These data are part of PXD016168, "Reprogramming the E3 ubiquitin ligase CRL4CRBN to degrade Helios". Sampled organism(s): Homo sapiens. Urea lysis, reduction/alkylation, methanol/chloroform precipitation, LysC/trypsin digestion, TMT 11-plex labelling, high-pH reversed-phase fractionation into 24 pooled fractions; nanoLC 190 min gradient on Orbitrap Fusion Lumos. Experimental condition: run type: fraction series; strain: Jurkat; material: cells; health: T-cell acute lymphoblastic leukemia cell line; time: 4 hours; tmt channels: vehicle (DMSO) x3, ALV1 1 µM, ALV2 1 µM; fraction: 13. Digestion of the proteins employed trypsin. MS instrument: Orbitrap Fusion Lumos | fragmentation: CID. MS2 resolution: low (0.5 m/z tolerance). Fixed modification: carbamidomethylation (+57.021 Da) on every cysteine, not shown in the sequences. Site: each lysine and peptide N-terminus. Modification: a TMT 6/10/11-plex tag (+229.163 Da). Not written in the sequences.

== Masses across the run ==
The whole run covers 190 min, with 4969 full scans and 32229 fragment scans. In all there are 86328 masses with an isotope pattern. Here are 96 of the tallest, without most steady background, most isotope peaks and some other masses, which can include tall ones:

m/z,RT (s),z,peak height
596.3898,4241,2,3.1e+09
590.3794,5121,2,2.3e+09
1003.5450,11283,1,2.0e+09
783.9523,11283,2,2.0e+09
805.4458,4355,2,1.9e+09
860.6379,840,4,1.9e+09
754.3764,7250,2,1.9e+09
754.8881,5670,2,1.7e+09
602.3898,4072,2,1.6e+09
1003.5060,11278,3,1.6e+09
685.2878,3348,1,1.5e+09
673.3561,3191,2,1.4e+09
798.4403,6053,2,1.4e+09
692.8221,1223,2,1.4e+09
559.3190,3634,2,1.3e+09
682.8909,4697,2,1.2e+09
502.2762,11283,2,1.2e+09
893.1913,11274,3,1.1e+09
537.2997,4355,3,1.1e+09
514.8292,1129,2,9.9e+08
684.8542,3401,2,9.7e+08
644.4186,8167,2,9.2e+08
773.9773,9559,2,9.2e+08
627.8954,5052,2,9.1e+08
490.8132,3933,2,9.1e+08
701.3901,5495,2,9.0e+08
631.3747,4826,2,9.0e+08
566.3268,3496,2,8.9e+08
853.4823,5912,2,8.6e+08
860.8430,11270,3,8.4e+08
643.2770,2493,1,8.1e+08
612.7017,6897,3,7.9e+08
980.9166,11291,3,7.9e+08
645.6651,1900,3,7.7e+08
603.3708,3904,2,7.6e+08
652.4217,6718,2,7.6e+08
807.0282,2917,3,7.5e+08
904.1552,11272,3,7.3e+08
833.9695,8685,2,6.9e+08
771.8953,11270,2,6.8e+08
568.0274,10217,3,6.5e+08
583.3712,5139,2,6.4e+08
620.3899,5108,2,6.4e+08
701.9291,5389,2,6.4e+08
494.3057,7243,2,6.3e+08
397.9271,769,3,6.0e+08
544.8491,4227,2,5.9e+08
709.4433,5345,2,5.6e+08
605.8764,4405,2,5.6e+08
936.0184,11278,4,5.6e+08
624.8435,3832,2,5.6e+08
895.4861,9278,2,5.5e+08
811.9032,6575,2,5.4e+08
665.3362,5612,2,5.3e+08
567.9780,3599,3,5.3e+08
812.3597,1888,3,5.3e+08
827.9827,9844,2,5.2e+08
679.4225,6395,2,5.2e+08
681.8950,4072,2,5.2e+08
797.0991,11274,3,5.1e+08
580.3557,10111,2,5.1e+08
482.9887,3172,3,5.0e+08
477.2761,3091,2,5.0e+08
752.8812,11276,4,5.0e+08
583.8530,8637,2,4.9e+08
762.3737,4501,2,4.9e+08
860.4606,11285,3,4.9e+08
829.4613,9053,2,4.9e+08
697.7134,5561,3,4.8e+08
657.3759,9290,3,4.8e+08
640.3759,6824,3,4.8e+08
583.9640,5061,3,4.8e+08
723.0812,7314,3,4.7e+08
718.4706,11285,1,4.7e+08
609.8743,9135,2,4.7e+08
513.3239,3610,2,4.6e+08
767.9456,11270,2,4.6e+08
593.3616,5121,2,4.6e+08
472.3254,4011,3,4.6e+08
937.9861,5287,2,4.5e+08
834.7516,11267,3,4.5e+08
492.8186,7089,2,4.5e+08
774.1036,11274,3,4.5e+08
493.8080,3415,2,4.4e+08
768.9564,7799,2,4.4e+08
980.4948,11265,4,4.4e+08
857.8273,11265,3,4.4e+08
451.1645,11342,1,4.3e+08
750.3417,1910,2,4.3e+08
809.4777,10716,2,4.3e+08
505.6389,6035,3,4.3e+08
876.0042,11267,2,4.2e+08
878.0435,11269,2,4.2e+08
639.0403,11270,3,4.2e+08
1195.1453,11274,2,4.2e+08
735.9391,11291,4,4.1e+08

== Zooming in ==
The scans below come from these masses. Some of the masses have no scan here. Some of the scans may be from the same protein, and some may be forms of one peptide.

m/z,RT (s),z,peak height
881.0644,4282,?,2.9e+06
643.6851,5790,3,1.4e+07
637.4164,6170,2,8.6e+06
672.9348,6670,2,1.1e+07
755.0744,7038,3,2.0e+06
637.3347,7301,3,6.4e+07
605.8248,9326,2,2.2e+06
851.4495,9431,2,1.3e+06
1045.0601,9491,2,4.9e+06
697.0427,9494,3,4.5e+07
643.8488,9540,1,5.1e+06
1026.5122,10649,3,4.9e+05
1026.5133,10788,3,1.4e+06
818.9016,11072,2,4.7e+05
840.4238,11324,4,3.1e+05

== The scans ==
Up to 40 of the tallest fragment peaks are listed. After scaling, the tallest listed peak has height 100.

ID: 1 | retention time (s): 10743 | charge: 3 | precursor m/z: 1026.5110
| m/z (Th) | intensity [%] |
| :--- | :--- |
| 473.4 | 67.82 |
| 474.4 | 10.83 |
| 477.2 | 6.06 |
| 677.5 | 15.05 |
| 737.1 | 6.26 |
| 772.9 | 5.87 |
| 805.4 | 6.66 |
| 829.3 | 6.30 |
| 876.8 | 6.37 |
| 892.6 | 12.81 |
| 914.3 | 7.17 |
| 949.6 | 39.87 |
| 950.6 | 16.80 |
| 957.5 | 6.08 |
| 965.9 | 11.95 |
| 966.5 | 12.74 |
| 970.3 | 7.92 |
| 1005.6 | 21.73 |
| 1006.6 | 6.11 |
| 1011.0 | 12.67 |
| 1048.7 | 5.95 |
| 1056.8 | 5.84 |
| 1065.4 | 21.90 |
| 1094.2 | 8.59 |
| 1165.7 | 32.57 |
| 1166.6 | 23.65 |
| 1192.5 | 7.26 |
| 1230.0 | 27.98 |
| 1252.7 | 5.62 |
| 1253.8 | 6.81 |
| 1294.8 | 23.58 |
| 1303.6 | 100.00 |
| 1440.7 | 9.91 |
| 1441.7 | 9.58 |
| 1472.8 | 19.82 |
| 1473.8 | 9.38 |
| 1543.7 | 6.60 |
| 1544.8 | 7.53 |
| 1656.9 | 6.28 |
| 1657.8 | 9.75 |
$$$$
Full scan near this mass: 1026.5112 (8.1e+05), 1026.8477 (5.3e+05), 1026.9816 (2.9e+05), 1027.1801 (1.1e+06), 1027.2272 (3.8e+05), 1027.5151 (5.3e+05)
Marked peaks: 473.4 = y2 +PK | 677.5 = y4 +GM[Oxidation] | 805.4 = y5 +Q | 892.6 = y6 +S | 949.6 = y7 +G | 1048.7 = y8 +V | 1165.7 = b8 | 1252.7 = b9 +S | 1472.8 = b11 +GY | 737.1 = b11 2+ | 1543.7 = b12 +A | 1656.9 = b13 +L | 829.3 = b13 2+ | 965.9 = b15 2+ +NC | 1065.4 = b17 2+ +VV | 1230.0 = b21 2+ | 474.4 = y2 13C | 950.6 = y7 13C | 1166.6 = b8 13C | 1473.8 = b11 13C | 1544.8 = b12 13C
Proposed sequence: SQMESM[Oxidation]LISGYALNCVVGSQGM[Oxidation]PK - 50%; alternatively SQM[Oxidation]ESMLISGYALNCVVGSQGM[Oxidation]PK - 35%
Too few site-determining ions to place the modification firmly.

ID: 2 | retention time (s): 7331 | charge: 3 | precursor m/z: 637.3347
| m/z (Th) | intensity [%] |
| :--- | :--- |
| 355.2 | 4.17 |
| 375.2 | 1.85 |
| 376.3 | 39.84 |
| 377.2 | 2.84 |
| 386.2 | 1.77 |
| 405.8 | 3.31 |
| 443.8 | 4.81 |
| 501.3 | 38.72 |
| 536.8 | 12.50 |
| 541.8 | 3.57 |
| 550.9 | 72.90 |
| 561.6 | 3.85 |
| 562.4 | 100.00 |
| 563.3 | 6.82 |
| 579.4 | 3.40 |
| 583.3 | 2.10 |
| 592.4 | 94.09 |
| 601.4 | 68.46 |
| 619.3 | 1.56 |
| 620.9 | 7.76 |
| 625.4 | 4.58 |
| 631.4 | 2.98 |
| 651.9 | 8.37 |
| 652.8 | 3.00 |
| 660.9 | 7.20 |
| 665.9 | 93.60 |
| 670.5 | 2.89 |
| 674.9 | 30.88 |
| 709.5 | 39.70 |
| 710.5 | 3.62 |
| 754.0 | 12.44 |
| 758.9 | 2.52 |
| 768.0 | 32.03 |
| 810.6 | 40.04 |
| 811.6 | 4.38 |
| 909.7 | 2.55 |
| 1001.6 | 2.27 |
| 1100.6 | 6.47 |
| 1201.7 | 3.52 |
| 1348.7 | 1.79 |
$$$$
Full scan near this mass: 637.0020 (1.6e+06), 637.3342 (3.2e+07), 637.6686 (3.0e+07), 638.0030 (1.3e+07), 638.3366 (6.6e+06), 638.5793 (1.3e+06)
Marked peaks: 376.3 = y1 +K | 562.4 = y2 +W | 709.5 = y3 +F | 810.6 = y4 +T | 405.8 = y4 2+ | 909.7 = y5 +V | 620.9 = y8 2+ +TDD | 670.5 = b4 | 443.8 = b6 2+ +TD | 1001.6 = b7 +D | 501.3 = b7 2+ | 1100.6 = b8 +V | 550.9 = b8 2+ | 1201.7 = b9 +T | 601.4 = b9 2+ | 1348.7 = b10 +F | 674.9 = b10 2+ | 768.0 = b11 2+ +W | 541.8 = b8-H2O 2+ | 592.4 = b9-H2O 2+ | 665.9 = b10-H2O 2+ | 758.9 = b11-H2O 2+ | 631.4 = p-H2O 3+ | 377.2 = y1 13C | 563.3 = y2 13C | 710.5 = y3 13C | 811.6 = y4 13C
Proposed sequence: AHTMTDDVTFWK - 99%

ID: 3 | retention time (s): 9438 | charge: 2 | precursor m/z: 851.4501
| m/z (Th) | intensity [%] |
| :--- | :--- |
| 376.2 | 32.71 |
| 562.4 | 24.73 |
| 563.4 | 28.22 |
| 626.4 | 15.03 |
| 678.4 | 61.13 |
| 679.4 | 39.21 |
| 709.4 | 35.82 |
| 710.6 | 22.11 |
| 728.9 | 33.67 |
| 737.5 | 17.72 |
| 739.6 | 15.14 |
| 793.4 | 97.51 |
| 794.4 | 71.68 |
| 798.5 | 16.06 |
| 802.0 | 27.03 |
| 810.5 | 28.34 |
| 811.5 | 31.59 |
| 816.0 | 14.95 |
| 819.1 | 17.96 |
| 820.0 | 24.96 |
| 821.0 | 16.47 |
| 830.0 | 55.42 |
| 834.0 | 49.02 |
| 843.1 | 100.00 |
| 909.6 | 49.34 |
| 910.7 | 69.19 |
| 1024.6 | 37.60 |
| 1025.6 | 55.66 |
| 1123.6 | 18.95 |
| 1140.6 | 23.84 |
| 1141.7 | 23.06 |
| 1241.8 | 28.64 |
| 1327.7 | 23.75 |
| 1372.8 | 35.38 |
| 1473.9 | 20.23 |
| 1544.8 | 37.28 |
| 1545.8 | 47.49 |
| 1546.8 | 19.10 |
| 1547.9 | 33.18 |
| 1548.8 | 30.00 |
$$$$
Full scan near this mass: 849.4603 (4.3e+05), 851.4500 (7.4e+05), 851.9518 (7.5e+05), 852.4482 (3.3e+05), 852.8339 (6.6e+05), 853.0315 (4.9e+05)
Relative to scan 2, the neutral mass is about 208.10 Da lighter. Shared peaks include scan 2's y1, y2, y3, y4 and y5. Shifted by that mass: scan 2's b7 to 793.4 (b5 here), b10 to 1140.6 (b8 here).
Marked peaks: 376.2 = y1 +K | 562.4 = y2 +W | 709.4 = y3 +F | 810.5 = y4 +T | 909.6 = y5 +V | 1024.6 = y6 +D | 563.4 = b3 +TMT | 678.4 = b4 +D | 793.4 = b5 +D | 1140.6 = b8 +VTF | 1123.6 = b8-NH3
Proposed sequence: TMTDDVTFWK - 99%

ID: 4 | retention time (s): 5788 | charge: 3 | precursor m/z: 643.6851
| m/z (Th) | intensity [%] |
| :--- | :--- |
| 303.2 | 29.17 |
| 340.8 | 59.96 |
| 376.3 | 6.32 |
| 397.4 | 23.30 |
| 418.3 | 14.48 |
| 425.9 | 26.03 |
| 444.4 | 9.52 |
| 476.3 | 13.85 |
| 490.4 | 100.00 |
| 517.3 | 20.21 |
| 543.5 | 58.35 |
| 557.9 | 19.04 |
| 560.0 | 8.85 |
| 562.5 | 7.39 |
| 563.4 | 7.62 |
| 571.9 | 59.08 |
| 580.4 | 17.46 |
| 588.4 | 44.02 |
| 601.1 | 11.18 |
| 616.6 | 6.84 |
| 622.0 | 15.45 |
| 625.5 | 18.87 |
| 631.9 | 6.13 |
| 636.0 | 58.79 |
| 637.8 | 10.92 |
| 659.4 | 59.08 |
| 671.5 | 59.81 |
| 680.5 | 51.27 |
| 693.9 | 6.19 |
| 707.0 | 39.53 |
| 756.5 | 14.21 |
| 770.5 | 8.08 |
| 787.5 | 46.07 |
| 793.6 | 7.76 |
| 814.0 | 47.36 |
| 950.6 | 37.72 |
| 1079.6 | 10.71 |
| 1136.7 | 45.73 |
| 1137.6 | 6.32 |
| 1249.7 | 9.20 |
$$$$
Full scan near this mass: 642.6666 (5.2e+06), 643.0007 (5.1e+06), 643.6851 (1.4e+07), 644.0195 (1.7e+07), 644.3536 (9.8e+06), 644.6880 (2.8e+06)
Marked peaks: 303.2 = y3 +GAR | 418.3 = y4 +D | 517.3 = y5 +V | 588.4 = y6 +A | 659.4 = y7 +A | 787.5 = y8 +Q | 950.6 = y9 +Y | 1079.6 = y10 +E | 1136.7 = y11 +G | 1249.7 = y12 +L | 625.5 = y12 2+ | 693.9 = y13 2+ +H | 444.4 = b2 +TL | 543.5 = b3 +V | 680.5 = b4 +H | 340.8 = b4 2+ | 793.6 = b5 +L | 397.4 = b5 2+ | 425.9 = b6 2+ +G | 490.4 = b7 2+ +E | 571.9 = b8 2+ +Y | 636.0 = b9 2+ +Q | 671.5 = b10 2+ +A | 707.0 = b11 2+ +A | 756.5 = b12 2+ +V | 814.0 = b13 2+ +D | 770.5 = y8-NH3 | 560.0 = y11-H2O 2+ | 616.6 = y12-H2O 2+ | 637.8 = p-H2O 3+ | 1137.6 = y11 13C
Proposed sequence: TLVHLGEYQAAVDGAR - 99%

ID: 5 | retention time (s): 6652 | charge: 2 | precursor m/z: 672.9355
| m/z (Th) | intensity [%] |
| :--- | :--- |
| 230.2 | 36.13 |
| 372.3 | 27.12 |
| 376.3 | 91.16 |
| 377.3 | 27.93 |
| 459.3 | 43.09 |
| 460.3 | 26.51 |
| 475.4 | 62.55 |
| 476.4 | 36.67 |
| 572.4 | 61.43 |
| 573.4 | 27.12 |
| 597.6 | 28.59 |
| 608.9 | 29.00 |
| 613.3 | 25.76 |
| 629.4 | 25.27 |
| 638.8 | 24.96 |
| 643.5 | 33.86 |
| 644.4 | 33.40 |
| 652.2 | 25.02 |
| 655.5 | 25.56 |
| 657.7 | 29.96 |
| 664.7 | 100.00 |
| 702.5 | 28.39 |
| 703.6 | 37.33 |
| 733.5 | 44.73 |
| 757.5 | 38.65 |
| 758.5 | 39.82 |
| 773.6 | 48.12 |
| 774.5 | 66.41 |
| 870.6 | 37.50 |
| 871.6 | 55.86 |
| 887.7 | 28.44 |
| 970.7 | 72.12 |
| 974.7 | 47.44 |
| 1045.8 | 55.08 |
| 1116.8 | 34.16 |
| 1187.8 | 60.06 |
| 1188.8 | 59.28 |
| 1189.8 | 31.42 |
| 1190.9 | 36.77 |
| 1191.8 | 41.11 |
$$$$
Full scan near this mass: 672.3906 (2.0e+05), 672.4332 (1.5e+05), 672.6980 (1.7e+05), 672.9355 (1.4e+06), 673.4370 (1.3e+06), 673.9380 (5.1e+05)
Marked peaks: 376.3 = y1 +K | 475.4 = y2 +V | 702.5 = y4 +NI | 773.6 = y5 +A | 372.3 = b2 +AA | 459.3 = b3 +S | 572.4 = b4 +I | 643.5 = b5 +A | 757.5 = b6 +N | 870.6 = b7 +I | 377.3 = y1 13C | 573.4 = b4 13C
Proposed sequence: AASIANIVK - 99%

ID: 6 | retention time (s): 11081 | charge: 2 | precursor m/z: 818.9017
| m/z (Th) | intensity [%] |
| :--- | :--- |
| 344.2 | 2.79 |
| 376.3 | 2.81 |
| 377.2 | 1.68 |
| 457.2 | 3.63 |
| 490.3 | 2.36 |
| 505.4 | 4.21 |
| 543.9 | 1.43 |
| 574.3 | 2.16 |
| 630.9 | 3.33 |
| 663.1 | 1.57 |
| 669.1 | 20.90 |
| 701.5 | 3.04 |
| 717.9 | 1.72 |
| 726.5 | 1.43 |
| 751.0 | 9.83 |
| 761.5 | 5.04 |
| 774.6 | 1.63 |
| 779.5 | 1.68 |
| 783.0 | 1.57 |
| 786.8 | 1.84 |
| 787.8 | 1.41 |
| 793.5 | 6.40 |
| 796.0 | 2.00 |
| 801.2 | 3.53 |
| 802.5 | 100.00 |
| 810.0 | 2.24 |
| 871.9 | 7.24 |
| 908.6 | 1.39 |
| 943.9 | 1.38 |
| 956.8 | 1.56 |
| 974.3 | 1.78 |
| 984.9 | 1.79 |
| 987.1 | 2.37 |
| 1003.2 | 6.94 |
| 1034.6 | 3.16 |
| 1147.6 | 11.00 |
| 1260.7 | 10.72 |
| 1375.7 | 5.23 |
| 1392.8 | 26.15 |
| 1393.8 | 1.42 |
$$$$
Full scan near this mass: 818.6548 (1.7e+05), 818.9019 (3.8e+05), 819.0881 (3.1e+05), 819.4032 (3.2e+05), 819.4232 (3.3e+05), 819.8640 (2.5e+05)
Marked peaks: nothing assigned
Proposed sequence: no peptide assigned

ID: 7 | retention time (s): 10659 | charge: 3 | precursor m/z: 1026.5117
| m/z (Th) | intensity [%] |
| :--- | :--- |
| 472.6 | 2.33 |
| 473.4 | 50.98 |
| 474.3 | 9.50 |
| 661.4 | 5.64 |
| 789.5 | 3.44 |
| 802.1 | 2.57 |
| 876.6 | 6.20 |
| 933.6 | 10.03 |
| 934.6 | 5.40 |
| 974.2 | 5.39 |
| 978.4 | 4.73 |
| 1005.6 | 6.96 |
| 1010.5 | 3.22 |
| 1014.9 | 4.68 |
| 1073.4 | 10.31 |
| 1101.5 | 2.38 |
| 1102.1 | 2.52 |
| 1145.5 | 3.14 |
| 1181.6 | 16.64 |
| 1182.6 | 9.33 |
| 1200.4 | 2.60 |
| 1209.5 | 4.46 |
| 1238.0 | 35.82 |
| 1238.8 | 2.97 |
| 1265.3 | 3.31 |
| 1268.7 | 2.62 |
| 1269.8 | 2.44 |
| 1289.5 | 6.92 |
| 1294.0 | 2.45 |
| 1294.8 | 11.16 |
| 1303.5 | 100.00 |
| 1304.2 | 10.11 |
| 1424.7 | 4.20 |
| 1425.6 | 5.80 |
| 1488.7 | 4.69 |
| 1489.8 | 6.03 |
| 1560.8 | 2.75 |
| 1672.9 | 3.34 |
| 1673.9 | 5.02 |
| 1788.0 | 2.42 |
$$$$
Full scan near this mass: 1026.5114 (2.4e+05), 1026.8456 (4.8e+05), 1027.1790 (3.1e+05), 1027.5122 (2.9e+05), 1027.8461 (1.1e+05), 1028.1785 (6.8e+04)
Marked peaks: 473.4 = y2 +PK | 661.4 = y4 +GM | 789.5 = y5 +Q | 876.6 = y6 +S | 933.6 = y7 +G | 1005.6 = y17 2+ | 1181.6 = b8 | 1268.7 = b9 +S | 1488.7 = b11 +GY | 1672.9 = b13 +AL | 974.2 = b15 2+ +NC | 1073.4 = b17 2+ +VV | 1238.0 = b21 2+ | 1303.5 = b22 2+ +M | 474.3 = y2 13C | 934.6 = y7 13C | 1182.6 = b8 13C | 1269.8 = b9 13C
Proposed sequence: SQM[Oxidation]ESM[Oxidation]LISGYALNCVVGSQGMPK - 90%

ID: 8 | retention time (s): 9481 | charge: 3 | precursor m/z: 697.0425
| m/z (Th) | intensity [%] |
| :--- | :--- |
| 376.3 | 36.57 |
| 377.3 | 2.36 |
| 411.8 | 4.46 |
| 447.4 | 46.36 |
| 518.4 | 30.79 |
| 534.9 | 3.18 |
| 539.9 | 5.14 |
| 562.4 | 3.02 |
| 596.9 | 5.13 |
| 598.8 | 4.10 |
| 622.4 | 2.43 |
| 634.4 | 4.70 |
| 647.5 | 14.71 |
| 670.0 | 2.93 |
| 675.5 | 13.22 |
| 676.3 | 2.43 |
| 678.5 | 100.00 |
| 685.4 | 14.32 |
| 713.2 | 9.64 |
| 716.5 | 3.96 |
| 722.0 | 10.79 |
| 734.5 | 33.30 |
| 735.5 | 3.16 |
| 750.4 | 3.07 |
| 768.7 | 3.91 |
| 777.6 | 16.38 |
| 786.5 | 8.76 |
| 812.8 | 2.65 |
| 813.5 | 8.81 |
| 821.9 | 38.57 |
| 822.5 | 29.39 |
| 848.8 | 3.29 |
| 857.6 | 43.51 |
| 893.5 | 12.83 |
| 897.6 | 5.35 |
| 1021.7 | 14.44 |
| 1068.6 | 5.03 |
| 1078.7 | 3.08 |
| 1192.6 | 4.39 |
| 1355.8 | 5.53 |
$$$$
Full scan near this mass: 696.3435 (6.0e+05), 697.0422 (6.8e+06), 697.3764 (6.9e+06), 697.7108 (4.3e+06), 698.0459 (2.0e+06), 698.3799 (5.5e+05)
Marked peaks: 376.3 = y1 +K | 447.4 = y2 +A | 518.4 = y3 +A | 734.5 = y5 +SE | 897.6 = y6 +Y | 1068.6 = y8 +GN | 534.9 = y8 2+ | 598.8 = y9 2+ +Q | 634.4 = y10 2+ +A | 562.4 = b3 +FNA | 675.5 = b4 +L | 822.5 = b5 +F | 411.8 = b5 2+ | 893.5 = b6 +A | 1021.7 = b7 +Q | 1078.7 = b8 +G | 539.9 = b8 2+ | 1192.6 = b9 +N | 596.9 = b9 2+ | 1355.8 = b10 +Y | 678.5 = b10 2+ | 722.0 = b11 2+ +S | 786.5 = b12 2+ +E | 821.9 = b13 2+ +A | 716.5 = y5-H2O | 713.2 = b11-H2O 2+ | 777.6 = b12-H2O 2+ | 647.5 = y4 or a4 | 676.3 = b4 13C | 735.5 = y5 13C
Proposed sequence: FNALFAQGNYSEAAK - 99%

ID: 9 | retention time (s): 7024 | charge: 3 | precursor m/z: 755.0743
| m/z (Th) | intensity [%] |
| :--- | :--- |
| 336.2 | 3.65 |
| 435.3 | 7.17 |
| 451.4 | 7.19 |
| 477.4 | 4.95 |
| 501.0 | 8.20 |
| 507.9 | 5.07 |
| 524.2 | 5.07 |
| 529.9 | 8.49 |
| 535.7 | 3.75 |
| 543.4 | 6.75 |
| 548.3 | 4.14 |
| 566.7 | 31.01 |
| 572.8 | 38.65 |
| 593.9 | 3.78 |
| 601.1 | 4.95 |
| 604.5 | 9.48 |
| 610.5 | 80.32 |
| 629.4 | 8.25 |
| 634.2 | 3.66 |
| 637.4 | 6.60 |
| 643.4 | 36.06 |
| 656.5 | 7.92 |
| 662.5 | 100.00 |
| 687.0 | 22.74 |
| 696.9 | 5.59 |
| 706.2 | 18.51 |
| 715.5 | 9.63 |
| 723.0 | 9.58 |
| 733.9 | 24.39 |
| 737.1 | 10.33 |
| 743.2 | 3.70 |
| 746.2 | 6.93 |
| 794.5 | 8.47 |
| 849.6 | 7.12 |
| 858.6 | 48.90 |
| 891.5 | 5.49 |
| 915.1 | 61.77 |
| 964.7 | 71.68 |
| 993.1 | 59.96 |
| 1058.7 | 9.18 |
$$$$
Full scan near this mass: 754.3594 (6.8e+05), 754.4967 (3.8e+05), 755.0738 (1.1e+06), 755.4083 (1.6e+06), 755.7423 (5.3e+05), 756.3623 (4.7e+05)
Marked peaks: 336.2 = y3 +GME | 435.3 = y4 +V | 548.3 = y5 +L | 891.5 = y9 | 451.4 = b6 2+ | 507.9 = b7 2+ +L | 543.4 = b8 2+ +A | 593.9 = b9 2+ +T | 629.4 = b10 2+ +A | 687.0 = b11 2+ +D | 715.5 = b12 2+ +G | 501.0 = b13 3+ +A | 794.5 = b14 2+ +S | 858.6 = b15 2+ +Q | 572.8 = b15 3+ | 915.1 = b16 2+ +L | 610.5 = b16 3+ | 964.7 = b17 2+ +V | 643.4 = b17 3+ | 993.1 = b18 2+ +G | 662.5 = b18 3+ | 1058.7 = b19 2+ +M | 849.6 = b15-H2O 2+ | 706.2 = b19 3+ or b12-H2O 2+
Proposed sequence: RPAHPILATADGASQLVGME - 99%

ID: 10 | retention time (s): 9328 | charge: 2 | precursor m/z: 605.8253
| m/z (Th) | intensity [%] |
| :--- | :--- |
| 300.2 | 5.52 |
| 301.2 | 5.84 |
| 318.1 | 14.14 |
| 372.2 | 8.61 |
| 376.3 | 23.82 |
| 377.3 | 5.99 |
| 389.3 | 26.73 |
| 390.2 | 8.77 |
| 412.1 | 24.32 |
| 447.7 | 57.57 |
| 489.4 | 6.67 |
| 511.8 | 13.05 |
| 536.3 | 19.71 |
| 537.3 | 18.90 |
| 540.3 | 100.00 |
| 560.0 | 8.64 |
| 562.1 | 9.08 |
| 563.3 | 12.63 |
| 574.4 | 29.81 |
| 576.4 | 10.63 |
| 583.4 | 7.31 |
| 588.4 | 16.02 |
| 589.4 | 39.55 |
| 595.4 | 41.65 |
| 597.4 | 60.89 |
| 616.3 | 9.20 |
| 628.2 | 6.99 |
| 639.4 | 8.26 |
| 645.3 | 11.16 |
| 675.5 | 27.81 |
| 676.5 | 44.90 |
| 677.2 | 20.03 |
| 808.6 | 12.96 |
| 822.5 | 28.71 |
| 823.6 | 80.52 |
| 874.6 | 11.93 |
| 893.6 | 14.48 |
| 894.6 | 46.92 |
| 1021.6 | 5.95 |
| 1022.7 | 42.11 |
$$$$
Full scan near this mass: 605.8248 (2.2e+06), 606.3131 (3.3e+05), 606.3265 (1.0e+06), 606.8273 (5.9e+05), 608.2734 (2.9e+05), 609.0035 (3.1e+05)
Against scan 8, the neutral mass is about 878.47 Da lighter. Recurring here: that scan's b4, b5, b6 and b7.
Marked peaks: 318.1 = y3 +QGN | 389.3 = y4 +A | 536.3 = y5 +F | 377.3 = b1 +F | 675.5 = b4 +NAL | 822.5 = b5 +F | 893.6 = b6 +A | 1021.6 = b7 +Q | 300.2 = y3-H2O | 301.2 = y3-NH3 | 372.2 = y4-NH3 | 390.2 = y4 13C
Proposed sequence: FNALFAQGN - 99%

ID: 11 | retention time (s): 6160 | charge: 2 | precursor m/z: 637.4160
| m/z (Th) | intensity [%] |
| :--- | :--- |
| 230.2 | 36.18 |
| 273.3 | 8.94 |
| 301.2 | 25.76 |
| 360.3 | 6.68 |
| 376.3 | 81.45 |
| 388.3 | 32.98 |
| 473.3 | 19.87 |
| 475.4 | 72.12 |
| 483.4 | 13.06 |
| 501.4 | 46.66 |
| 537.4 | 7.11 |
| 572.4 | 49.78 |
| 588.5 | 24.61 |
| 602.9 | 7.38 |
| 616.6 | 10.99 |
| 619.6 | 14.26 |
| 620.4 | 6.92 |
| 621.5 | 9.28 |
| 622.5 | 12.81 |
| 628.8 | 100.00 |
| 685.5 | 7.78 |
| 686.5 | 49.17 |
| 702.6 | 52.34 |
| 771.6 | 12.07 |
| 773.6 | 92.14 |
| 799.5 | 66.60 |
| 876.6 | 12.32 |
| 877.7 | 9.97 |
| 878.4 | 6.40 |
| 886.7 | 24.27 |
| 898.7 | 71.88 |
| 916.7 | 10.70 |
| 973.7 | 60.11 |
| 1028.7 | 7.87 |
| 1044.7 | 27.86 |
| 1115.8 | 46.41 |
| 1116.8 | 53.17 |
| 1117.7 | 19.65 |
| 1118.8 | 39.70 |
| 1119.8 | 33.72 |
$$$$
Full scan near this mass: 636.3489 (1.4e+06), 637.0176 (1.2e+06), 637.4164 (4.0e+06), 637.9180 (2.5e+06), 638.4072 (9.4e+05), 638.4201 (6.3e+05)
Relative to scan 5, the neutral mass is about 71.04 Da lighter. The peaks in common include scan 5's y1, y2, y4 and y5. Shifted by that mass: that scan's b2 to 301.2 (b1 here), b3 to 388.3 (b2 here), b4 to 501.4 (b3 here), b5 to 572.4 (b4 here), b6 to 686.5 (b5 here).
Marked peaks: 376.3 = y1 +K | 475.4 = y2 +V | 588.5 = y3 +I | 702.6 = y4 +N | 773.6 = y5 +A | 886.7 = y6 +I | 973.7 = y7 +S | 301.2 = b1 +A | 388.3 = b2 +S | 501.4 = b3 +I | 572.4 = b4 +A | 686.5 = b5 +N | 799.5 = b6 +I | 898.7 = b7 +V | 685.5 = y4-NH3 | 483.4 = b3-H2O | 273.3 = a1 | 360.3 = a2 | 473.3 = a3 | 771.6 = a6 | 628.8 = p-H2O 2+
Proposed sequence: ASIANIVK - 99%

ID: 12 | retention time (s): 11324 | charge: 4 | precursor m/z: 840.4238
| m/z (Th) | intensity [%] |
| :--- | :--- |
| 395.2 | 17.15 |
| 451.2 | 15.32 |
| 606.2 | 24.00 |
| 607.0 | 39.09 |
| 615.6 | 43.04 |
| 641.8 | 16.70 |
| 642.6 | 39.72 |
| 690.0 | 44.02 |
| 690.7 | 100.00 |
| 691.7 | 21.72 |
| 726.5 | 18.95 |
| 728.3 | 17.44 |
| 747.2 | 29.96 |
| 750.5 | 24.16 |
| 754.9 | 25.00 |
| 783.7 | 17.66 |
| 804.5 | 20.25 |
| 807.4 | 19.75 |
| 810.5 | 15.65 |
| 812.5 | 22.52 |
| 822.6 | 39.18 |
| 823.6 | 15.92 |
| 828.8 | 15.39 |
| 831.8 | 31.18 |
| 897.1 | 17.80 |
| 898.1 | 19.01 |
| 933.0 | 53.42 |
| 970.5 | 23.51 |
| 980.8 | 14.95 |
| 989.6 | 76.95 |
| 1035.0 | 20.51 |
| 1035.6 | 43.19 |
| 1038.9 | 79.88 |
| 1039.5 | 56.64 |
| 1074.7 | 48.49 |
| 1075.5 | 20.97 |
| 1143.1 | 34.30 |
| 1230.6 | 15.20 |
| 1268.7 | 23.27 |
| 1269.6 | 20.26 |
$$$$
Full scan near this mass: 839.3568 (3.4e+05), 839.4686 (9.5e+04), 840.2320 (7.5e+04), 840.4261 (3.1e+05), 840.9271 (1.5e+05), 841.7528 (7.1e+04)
Marked peaks: 1268.7 = y10 | 783.7 = y13 2+ +AIL | 1038.9 = y18 2+ | 831.8 = b5 | 607.0 = b8 2+ +LMH | 642.6 = b9 2+ +A | 804.5 = b12 2+ +PQV | 933.0 = b15 2+ +ADA | 989.6 = b16 2+ +I | 980.8 = b16-H2O 2+ | 1269.6 = y10 13C
Proposed sequence: LLEMN[Deamidated]LMHAPQVADAILGNQMFTHYDR - 75%; alternatively LLEMNLMHAPQ[Deamidated]VADAILGNQMFTHYDR - 15%
Too few site-determining ions to place the modification firmly.

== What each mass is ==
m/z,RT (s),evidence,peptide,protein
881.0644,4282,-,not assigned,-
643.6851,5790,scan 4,TLVHLGEYQAAVDGAR,CLTC
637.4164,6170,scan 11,ASIANIVK,TCP1
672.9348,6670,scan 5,AASIANIVK,TCP1
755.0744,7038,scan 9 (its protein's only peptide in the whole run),RPAHPILATADGASQLVGME,RREB1 (rests on one peptide)
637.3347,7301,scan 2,AHTMTDDVTFWK,CLTC
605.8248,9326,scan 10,FNALFAQGN,CLTC
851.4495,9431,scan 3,TMTDDVTFWK,CLTC
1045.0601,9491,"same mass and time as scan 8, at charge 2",FNALFAQGNYSEAAK,CLTC
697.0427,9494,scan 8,FNALFAQGNYSEAAK,CLTC
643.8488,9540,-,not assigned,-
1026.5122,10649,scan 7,SQM[Oxidation]ESM[Oxidation]LISGYALNCVVGSQGMPK,TCP1
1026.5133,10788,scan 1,SQMESM[Oxidation]LISGYALNCVVGSQGM[Oxidation]PK (site uncertain),TCP1
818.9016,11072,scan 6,not assigned,-
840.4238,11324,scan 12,LLEMN[Deamidated]LMHAPQVADAILGNQMFTHYDR (site uncertain),CLTC

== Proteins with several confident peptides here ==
- Scans 1, 5, 7 and 11: 3 peptides of T-complex protein 1 subunit alpha (TCP1, P17987). These scans cover residues 25-33 and 204-227 of its 556 residues.
- Scans 2, 3, 4, 8, 10 and 12: 6 peptides of Clathrin heavy chain 1 (CLTC, Q00610). These scans cover residues 101-112, 368-382, 584-610 and 1230-1245 of its 1675 residues.